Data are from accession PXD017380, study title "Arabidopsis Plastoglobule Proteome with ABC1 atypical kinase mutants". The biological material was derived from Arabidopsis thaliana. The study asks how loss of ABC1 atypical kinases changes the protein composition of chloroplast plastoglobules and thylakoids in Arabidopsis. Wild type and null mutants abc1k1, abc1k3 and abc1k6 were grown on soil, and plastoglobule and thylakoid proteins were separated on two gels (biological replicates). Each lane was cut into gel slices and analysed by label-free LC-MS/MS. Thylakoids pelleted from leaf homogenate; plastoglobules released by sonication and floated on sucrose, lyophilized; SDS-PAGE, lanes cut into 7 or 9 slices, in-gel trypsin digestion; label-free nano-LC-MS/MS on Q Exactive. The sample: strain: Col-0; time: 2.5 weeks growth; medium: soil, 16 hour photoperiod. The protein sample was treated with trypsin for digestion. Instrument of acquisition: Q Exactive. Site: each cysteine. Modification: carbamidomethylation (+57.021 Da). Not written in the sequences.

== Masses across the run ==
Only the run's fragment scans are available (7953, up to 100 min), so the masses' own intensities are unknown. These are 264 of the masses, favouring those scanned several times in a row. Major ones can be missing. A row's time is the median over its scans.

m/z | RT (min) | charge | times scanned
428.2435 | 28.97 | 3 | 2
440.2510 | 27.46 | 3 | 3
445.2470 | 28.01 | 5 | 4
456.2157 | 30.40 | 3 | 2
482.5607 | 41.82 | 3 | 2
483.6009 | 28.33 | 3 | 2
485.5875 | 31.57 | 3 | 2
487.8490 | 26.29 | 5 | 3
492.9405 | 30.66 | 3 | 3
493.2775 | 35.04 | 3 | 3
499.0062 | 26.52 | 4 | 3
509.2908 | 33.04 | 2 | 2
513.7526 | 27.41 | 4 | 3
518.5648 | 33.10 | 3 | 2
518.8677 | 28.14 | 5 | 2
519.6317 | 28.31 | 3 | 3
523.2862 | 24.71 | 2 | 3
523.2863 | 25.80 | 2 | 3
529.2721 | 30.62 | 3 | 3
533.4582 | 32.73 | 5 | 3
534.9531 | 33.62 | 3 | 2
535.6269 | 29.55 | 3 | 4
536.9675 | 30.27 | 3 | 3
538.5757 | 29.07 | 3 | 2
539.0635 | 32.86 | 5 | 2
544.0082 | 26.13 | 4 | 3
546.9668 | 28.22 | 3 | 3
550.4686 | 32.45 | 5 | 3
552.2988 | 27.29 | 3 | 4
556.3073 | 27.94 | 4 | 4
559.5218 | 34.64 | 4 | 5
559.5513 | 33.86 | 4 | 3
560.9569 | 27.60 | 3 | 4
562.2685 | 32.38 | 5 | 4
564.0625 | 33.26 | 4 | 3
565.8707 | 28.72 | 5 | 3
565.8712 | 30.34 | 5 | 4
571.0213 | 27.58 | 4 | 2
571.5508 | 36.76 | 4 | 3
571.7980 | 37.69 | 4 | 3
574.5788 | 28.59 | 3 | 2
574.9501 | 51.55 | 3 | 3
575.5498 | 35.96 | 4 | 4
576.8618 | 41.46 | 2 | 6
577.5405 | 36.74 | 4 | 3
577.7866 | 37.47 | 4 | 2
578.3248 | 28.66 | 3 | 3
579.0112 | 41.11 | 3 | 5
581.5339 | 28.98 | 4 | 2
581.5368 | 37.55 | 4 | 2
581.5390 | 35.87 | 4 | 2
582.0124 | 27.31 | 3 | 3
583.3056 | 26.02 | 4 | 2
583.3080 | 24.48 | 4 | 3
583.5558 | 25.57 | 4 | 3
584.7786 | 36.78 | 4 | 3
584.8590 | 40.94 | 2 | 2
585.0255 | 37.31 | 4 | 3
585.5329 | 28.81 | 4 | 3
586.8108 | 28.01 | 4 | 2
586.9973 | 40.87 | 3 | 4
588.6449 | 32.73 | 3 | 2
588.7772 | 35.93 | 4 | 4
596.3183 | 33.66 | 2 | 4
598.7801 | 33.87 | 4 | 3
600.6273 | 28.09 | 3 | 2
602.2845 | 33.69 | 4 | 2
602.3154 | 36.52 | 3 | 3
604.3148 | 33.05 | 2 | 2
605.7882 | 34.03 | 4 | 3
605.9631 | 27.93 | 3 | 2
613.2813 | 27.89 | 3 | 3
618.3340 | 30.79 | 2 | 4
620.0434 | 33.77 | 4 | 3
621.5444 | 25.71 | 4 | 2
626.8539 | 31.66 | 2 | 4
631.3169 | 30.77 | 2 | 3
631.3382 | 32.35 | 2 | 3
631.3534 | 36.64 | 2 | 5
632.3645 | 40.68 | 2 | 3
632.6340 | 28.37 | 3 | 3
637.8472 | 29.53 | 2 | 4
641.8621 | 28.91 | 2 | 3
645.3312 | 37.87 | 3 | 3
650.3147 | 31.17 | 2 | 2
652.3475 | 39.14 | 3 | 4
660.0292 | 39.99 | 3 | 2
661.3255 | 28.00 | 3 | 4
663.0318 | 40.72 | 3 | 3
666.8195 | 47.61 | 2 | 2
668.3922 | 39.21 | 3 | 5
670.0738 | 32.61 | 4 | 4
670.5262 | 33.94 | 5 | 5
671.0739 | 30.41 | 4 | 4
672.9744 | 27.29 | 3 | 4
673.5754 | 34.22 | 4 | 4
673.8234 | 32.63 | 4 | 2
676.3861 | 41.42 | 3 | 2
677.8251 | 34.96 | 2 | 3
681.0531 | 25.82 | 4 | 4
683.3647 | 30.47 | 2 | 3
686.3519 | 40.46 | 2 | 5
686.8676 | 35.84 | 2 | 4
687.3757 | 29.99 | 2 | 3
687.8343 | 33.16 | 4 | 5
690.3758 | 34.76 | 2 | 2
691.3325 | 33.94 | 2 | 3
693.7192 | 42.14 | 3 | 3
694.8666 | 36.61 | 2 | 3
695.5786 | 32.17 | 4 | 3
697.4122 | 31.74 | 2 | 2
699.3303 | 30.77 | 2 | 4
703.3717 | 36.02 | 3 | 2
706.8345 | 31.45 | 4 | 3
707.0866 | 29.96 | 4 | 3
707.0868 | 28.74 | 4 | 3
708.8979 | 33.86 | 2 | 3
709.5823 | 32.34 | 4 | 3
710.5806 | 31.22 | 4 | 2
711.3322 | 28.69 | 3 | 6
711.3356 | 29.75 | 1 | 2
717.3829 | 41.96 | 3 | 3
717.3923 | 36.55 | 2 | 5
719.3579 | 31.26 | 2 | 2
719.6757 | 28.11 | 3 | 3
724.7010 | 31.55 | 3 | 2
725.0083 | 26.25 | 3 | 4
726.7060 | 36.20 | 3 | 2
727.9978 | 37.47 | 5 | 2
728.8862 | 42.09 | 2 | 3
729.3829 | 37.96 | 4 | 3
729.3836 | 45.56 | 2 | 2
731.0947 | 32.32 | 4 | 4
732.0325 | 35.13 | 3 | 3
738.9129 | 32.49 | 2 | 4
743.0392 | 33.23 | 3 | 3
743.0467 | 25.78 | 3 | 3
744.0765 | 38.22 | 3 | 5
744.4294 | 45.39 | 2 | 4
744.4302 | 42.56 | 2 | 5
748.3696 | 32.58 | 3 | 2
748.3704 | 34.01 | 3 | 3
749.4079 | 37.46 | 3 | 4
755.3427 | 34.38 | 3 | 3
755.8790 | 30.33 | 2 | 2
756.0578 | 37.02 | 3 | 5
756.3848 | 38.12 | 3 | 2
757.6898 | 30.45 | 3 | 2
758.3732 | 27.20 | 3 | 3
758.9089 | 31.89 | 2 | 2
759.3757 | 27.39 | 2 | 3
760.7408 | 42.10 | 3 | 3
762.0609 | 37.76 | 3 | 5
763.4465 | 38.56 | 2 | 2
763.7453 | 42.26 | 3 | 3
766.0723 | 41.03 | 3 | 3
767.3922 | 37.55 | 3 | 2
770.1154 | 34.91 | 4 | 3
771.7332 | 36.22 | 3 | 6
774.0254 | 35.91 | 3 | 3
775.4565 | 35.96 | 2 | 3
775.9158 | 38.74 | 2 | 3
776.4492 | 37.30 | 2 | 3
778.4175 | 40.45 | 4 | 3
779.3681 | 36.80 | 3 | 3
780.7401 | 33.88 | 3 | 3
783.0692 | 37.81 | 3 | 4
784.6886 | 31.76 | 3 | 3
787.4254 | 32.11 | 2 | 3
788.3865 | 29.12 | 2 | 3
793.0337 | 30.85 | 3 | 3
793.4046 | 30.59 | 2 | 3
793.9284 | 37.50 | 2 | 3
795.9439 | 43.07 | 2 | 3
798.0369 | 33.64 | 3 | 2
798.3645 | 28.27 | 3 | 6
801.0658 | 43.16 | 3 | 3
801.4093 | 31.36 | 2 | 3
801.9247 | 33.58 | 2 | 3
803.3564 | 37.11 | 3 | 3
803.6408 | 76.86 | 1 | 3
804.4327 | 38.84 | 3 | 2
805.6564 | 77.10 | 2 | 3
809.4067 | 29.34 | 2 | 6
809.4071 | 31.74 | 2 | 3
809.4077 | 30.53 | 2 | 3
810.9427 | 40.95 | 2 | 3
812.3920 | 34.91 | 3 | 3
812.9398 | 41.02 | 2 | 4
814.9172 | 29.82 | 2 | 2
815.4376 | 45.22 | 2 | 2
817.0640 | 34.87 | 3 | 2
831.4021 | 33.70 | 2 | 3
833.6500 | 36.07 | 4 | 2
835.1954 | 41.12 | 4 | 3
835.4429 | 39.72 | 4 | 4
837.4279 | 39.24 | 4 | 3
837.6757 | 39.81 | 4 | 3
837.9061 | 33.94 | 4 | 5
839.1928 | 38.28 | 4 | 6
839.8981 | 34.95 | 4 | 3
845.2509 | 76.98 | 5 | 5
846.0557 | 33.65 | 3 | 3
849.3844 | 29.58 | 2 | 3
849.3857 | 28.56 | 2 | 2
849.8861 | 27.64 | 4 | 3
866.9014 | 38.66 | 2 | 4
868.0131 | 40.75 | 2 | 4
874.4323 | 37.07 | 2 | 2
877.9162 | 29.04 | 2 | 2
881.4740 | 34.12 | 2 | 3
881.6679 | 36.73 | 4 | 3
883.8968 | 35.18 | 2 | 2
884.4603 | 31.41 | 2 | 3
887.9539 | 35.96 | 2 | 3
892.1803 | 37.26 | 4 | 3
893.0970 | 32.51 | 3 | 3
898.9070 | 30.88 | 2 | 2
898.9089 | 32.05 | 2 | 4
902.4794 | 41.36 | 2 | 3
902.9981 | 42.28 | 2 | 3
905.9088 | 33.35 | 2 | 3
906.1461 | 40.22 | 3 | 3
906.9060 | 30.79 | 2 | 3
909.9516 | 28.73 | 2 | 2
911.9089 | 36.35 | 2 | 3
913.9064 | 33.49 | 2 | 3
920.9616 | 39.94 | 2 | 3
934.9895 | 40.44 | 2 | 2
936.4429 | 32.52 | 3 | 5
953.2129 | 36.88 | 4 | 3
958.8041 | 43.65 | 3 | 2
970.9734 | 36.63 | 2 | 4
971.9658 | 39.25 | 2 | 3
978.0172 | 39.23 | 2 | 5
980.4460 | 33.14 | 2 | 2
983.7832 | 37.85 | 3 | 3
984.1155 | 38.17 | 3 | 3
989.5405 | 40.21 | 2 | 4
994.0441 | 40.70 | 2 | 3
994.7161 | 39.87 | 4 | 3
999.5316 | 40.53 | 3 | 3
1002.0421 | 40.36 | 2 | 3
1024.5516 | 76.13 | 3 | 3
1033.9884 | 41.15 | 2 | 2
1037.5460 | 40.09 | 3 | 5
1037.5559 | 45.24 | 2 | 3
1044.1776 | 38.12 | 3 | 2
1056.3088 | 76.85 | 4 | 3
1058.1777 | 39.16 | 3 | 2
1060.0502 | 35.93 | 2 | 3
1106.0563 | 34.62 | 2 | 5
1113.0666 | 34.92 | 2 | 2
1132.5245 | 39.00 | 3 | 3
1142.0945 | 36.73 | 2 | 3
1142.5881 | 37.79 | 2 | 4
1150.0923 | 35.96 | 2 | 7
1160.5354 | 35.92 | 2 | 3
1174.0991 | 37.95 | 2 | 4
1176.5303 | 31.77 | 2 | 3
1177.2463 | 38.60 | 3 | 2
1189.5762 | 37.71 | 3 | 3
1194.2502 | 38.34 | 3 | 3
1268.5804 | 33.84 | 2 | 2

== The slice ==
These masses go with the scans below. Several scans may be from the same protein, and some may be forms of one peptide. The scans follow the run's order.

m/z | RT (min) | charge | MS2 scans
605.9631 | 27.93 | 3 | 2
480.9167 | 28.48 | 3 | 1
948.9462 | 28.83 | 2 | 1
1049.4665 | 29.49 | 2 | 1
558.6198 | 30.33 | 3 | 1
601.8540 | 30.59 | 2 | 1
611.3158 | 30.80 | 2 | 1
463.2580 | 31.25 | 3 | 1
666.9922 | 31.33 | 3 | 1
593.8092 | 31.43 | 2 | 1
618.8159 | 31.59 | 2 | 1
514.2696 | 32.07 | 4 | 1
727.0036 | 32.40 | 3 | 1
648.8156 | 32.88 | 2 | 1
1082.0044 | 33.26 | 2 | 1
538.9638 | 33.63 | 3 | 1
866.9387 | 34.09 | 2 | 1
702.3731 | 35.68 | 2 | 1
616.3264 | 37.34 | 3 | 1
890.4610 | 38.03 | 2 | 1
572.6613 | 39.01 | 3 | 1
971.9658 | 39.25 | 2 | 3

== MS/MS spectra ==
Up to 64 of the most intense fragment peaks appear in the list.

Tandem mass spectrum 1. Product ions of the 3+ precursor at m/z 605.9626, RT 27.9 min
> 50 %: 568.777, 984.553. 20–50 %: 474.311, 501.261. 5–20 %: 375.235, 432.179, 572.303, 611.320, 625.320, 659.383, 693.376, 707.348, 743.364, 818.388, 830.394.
Match: EDGEASDKPLDNAVLSR
Match confidence: 0.90
Assigned peaks: {"y3": 375.24, "y4": 474.31, "y6": 659.38, "y13++": 693.38, "y9": 984.55}

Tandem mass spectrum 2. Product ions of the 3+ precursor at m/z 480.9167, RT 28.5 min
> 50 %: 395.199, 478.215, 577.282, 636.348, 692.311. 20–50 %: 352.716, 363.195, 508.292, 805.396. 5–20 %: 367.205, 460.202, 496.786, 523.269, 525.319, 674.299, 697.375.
Match: GSHIIQIDVDTDK
Match confidence: 0.99
Assigned peaks: {"y4-H2O": 460.20, "y4": 478.22, "b5": 508.29, "y5": 577.28, "b6": 636.35, "y6-H2O": 674.30, "y6": 692.31, "y7": 805.40}

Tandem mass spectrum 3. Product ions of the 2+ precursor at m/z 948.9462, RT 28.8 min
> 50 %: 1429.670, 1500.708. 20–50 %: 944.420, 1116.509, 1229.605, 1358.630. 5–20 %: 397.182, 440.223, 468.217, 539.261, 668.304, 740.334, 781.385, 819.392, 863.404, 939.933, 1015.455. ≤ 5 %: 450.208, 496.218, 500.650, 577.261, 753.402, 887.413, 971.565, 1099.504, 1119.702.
Match: TASHAAELTAGFYNSSNR
Match confidence: 0.99
Assigned peaks: {"b4": 397.18, "a5": 440.22, "b5-H2O": 450.21, "b5": 468.22, "b6": 539.26, "y5": 577.26, "b7": 668.30, "y6": 740.33, "b8": 781.39, "y15++": 819.39, "y7": 887.41, "precursor-H2O++": 939.93, "y8": 944.42, "y9": 1015.46, "y10": 1116.51, "y11": 1229.61, "y12": 1358.63, "y13": 1429.67, "y14": 1500.71}

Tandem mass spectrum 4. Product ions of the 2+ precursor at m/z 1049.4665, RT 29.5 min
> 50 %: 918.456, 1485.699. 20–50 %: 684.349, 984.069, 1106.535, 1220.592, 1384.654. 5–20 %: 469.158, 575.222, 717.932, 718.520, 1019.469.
Match: GPDNTETYNSTPHGTGFFR
Match confidence: 0.60
Could also be: other, 0.40
Assigned peaks: {"y6": 684.35, "y8": 918.46, "y10": 1106.54, "y11": 1220.59}

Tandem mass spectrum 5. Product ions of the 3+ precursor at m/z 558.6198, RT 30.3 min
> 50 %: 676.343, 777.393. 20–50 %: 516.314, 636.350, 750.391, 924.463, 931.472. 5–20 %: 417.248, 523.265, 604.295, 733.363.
Match: KHDAALNFTCVELR
Match confidence: 0.99
Assigned peaks: {"y3": 417.25, "y4": 516.31, "b5": 523.27, "b6": 636.35, "y5": 676.34, "b7-NH3": 733.36, "b7": 750.39, "y6": 777.39, "y7": 924.46}

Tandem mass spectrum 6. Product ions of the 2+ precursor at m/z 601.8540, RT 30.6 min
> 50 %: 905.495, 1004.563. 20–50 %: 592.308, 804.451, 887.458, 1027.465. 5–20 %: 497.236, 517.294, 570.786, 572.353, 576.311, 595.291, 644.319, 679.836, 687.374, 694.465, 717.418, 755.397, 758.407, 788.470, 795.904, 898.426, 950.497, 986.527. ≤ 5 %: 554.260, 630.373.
Match: VVVTSSLLQEK
Match confidence: 0.99
Assigned peaks: {"y4": 517.29, "y5": 630.37, "y6": 717.42, "y7": 804.45, "y8": 905.50, "y9": 1004.56}

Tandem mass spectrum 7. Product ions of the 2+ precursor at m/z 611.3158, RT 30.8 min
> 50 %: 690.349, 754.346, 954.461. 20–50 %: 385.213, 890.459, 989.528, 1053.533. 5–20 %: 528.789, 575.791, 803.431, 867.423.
Match: APVSLPM(ox)ESFK
Match confidence: 0.99
Assigned peaks: {"y10++": 575.79, "y6-CH4SO": 690.35, "y6": 754.35, "y7-CH4SO": 803.43, "y7": 867.42, "y8-CH4SO": 890.46, "y8": 954.46, "y9-CH4SO": 989.53, "y9": 1053.53}

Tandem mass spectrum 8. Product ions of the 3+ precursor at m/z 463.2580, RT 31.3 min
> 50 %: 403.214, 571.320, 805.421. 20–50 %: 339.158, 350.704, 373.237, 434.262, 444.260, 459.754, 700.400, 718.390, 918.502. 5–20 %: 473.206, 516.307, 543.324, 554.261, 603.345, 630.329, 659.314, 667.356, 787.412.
Match: EVQLISFHTVSK
Match confidence: 0.99
Assigned peaks: {"y7++": 403.21, "y4": 434.26, "y8++": 459.75, "y5": 571.32, "y6": 718.39, "y7-H2O": 787.41, "y7": 805.42, "y8": 918.50}

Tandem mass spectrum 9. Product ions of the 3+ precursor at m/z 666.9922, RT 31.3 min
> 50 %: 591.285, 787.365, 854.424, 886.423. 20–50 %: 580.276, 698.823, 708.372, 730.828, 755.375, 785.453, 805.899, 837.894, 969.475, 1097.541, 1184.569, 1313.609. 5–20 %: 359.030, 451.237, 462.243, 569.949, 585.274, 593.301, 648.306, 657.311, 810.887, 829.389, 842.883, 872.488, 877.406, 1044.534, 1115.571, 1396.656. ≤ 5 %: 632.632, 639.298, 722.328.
Match: LNPTLM(ox)ESQNFKEFER
Match confidence: 0.99
Assigned peaks: {"y3": 451.24, "y4": 580.28, "y14+++": 591.29, "y10-H2O++": 648.31, "y10++": 657.31, "y5": 708.37, "y11-NH3++": 722.33, "y11++": 730.83, "y12-CH4SO++": 755.38, "y12++": 787.37, "y13-CH4SO++": 805.90, "y13-NH3++": 829.39, "y13++": 837.89, "y14-CH4SO++": 854.42, "y14-H2O++": 877.41, "y14++": 886.42, "y7": 969.48, "y8": 1097.54, "y9": 1184.57, "y10": 1313.61, "y11-CH4SO": 1396.66}

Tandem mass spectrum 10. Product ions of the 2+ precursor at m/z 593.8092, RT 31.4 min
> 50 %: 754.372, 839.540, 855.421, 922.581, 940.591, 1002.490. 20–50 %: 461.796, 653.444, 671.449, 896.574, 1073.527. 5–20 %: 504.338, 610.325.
Match: IAFTGSFATGSK
Match confidence: 0.90
Assigned peaks: {"y6": 610.33, "y8": 754.37, "y9": 855.42, "y10": 1002.49, "y11": 1073.53}

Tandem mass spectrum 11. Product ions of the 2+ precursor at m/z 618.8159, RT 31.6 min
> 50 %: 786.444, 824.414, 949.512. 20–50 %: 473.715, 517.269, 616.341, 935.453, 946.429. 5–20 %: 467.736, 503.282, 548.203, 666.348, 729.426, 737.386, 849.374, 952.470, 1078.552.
Match: ASEYGLVNIDR
Match confidence: 0.99
Assigned peaks: {"y4": 517.27, "y5": 616.34, "y6": 729.43, "y7": 786.44, "y8": 949.51, "y9": 1078.55}
Likely co-fragmented peptide: GLIQSAYDIQK/2 at m/z 618.34, with y4 503.28, y5 666.35, y6 737.39, y7 824.41, y8 952.47

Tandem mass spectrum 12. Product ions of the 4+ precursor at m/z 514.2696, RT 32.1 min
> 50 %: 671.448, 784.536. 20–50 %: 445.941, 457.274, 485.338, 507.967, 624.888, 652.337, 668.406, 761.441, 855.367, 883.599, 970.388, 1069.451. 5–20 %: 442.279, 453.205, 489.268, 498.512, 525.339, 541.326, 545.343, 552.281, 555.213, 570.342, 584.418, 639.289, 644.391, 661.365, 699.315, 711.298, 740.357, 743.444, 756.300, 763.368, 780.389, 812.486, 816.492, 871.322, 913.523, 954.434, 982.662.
Match: NSDDTWSHEVVISVKPLK
Match confidence: 0.99
Assigned peaks: {"y12+++": 445.94, "y4": 485.34, "y13+++": 507.97, "y5": 584.42, "y11++": 624.89, "y12++": 668.41, "y6": 671.45, "y13++": 761.44, "y7": 784.54, "y8": 883.60, "y9": 982.66}

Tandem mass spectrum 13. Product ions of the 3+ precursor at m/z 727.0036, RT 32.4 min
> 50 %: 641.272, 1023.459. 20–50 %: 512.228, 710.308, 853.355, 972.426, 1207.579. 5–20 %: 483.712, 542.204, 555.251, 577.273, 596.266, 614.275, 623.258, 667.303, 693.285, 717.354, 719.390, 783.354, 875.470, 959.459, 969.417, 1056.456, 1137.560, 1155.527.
Match: M(ox)HGEAVPDLGLAPGTQETNPE
Match confidence: 0.90
Assigned peaks: {"b10++": 512.23, "b5": 542.20, "b6-CH4SO": 577.27, "internal-PGTQET": 614.28, "b6-H2O": 623.26, "b6": 641.27, "b8": 853.36, "b10-CH4SO": 959.46, "y9": 972.43, "b10": 1023.46, "b12": 1207.58}

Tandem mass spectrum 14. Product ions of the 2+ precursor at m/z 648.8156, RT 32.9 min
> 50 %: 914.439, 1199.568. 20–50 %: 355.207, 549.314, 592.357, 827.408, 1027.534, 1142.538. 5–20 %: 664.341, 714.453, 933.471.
Match: PGDISYDQFVR
Match confidence: 0.99
Assigned peaks: {"y4": 549.31, "y5": 664.34, "y6": 827.41, "y7": 914.44, "y8": 1027.53, "y9": 1142.54, "y10": 1199.57}

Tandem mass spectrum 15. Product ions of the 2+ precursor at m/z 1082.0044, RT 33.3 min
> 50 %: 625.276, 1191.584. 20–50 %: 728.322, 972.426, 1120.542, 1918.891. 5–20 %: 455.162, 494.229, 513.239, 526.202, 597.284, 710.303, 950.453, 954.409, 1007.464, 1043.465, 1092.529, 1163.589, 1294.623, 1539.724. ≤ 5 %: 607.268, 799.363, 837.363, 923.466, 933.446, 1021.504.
Compared with scan 13, the neutral mass is about 15.99 Da lighter. The peaks in common include that scan's y9. Moved by the same mass: scan 13's b5 to 526.20, b6 to 625.28, b8 to 837.36, b10 to 1007.46, b12 to 1191.58.
Match: MHGEAVPDLGLAPGTQETNPE
Match confidence: 0.90
Assigned peaks: {"b4": 455.16, "b5": 526.20, "a6": 597.28, "b6-H2O": 607.27, "b6": 625.28, "b8": 837.36, "b9": 950.45, "y9-H2O": 954.41, "y9": 972.43, "b10": 1007.46, "y10": 1043.47, "b11": 1120.54, "a12": 1163.59, "b12": 1191.58, "b19": 1918.89}

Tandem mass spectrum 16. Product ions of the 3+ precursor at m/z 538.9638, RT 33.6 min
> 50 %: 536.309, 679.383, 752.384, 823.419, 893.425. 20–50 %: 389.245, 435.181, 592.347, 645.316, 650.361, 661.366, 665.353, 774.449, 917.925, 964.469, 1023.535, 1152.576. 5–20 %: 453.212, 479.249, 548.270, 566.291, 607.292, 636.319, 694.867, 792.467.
Match: LLVHESIASEFIEK
Match confidence: 0.99
Assigned peaks: {"y3": 389.25, "internal-VHES": 453.21, "y4": 536.31, "b5": 592.35, "y11-H2O++": 636.32, "y11++": 645.32, "b6-H2O": 661.37, "y5": 665.35, "b6": 679.38, "y12++": 694.87, "y6": 752.38, "b7-H2O": 774.45, "b7": 792.47, "y7": 823.42, "y9": 1023.54, "y10": 1152.58}

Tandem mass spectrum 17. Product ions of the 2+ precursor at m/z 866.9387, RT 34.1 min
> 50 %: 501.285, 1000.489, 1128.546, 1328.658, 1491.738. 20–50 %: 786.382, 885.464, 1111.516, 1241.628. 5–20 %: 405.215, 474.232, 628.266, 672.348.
Match: LQYSLQDVNGNPAWK
Match confidence: 0.99
Assigned peaks: {"b3": 405.22, "b4-H2O": 474.23, "y4": 501.29, "y6": 672.35, "y7": 786.38, "y8": 885.46, "y9": 1000.49, "y10-NH3": 1111.52, "y10": 1128.55, "y11": 1241.63, "y12": 1328.66, "y13": 1491.74}

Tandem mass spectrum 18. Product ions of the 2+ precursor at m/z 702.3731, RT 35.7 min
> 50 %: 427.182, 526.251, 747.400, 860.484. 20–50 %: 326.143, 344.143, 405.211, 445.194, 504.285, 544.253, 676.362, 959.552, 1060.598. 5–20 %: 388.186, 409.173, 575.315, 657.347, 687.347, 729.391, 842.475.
Match: (ac)-ATETVLATAVSNGK
Match confidence: 0.99
Assigned peaks: {"b3": 344.14, "y4-NH3": 388.19, "y4": 405.21, "b4-H2O": 427.18, "b4": 445.19, "y5": 504.29, "b5-H2O": 526.25, "y6": 575.32, "b6": 657.35, "y7": 676.36, "y8-H2O": 729.39, "y8": 747.40, "y9-H2O": 842.48, "y9": 860.48, "y10": 959.55, "y11": 1060.60}

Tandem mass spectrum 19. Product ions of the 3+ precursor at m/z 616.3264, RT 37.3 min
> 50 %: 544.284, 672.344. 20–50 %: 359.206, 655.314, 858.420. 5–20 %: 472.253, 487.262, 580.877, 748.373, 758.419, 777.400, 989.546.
Match: LKPNLFEFWQGQPSR
Match confidence: 0.90
Assigned peaks: {"y3": 359.21, "internal-PNLF": 472.25, "y4": 487.26, "y5": 544.28, "y6-NH3": 655.31, "y6": 672.34, "y7": 858.42, "b8": 989.55}

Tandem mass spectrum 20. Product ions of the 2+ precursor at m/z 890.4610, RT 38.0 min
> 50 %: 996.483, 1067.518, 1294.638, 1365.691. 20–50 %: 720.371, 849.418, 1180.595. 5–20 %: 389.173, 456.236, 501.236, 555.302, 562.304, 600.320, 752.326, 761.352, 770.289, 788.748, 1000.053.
Match: VLAMANLAFEGTCIAAK
Match confidence: 0.99
Assigned peaks: {"y5": 562.30, "b6": 600.32, "y7": 720.37, "y8": 849.42, "y9": 996.48, "y10": 1067.52, "y11": 1180.60, "y12": 1294.64, "y13": 1365.69}

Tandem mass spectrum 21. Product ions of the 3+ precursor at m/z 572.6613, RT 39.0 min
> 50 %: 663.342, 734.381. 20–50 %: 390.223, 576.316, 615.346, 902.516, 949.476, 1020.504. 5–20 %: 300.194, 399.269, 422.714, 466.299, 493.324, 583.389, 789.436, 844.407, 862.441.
Match: VSLVLALASQASSVSQR
Match confidence: 0.99
Assigned peaks: {"b3": 300.19, "y8-H2O++": 422.71, "y5": 576.32, "b6": 583.39, "y6": 663.34, "y7": 734.38, "y8": 862.44, "y9": 949.48, "y10": 1020.50}

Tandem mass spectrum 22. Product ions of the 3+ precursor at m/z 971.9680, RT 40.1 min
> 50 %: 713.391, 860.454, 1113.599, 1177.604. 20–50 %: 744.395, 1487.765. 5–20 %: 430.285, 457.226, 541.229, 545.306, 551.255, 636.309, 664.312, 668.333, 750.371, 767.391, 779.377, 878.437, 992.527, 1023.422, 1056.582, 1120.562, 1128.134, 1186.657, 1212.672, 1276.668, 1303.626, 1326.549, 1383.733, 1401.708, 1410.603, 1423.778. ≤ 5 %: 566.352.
Match: no peptide assigned

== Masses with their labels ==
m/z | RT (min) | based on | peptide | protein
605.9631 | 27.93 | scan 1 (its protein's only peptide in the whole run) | EDGEASDKPLDNAVLSR | CPK3 (rests on one peptide)
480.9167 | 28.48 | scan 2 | GSHIIQIDVDTDK | SBP2
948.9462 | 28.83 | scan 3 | TASHAAELTAGFYNSSNR | BAM2
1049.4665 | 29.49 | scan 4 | GPDNTETYNSTPHGTGFFR (uncertain) | BAM2, if the peptide is right
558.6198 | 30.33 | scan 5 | KHDAALNFTCVELR | BAM2
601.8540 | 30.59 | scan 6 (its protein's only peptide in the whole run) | VVVTSSLLQEK | HXXXD-type acyl-transferase family protein (A0A5S9YI09) (rests on one peptide)
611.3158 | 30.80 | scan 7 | APVSLPM(ox)ESFK | ALDH10A8
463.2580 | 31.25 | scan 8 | EVQLISFHTVSK | GGAT2
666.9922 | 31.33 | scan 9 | LNPTLM(ox)ESQNFKEFER | BAM2
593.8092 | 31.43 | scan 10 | IAFTGSFATGSK | ALDH10A8
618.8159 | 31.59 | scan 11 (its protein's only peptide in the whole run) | ASEYGLVNIDR | APL3 (rests on one peptide)
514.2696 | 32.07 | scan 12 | NSDDTWSHEVVISVKPLK | SBP2
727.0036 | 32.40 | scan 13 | M(ox)HGEAVPDLGLAPGTQETNPE | BAM2
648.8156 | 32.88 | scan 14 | PGDISYDQFVR | GGAT2
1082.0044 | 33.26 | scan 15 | MHGEAVPDLGLAPGTQETNPE | BAM2
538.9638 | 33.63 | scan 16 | LLVHESIASEFIEK | ALDH10A8
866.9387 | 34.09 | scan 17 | LQYSLQDVNGNPAWK | PPOX1
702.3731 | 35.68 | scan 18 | (ac)-ATETVLATAVSNGK | SBP2
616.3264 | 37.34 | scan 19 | LKPNLFEFWQGQPSR | PPOX1
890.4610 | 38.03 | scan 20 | VLAMANLAFEGTCIAAK | BAM2
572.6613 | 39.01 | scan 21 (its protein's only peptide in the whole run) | VSLVLALASQASSVSQR | At3g10130 (rests on one peptide)
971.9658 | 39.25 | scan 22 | unknown | -

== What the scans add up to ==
- Scans 2, 12 and 18: 3 peptides of Selenium-binding protein 2 (SBP2, Q93WN0). These scans cover residues 2-15, 295-312 and 436-448 of its 487 residues.
- Scans 3, 5, 9, 13, 15 and 20: 5 peptides of Beta-amylase 2, chloroplastic (BAM2, O65258). These scans cover residues 361-377, 387-404, 416-429, 502-517 and 522-542 of its 542 residues. Scan 4 may belong here too.
- Scans 7, 10 and 16: 3 peptides of Aminoaldehyde dehydrogenase ALDH10A8, chloroplastic (ALDH10A8, Q9S795). These scans cover residues 134-144, 234-245 and 300-313 of its 501 residues.
- Scans 8 and 14: 2 peptides of Glutamate--glyoxylate aminotransferase 2 (GGAT2, Q9S7E9). These scans cover residues 280-291 and 344-354 of its 481 residues.
- Scans 17 and 19: 2 peptides of Pyridoxine/pyridoxamine 5'-phosphate oxidase 1, chloroplastic (PPOX1, Q9LTX3). These scans cover residues 491-505 and 510-524 of its 530 residues.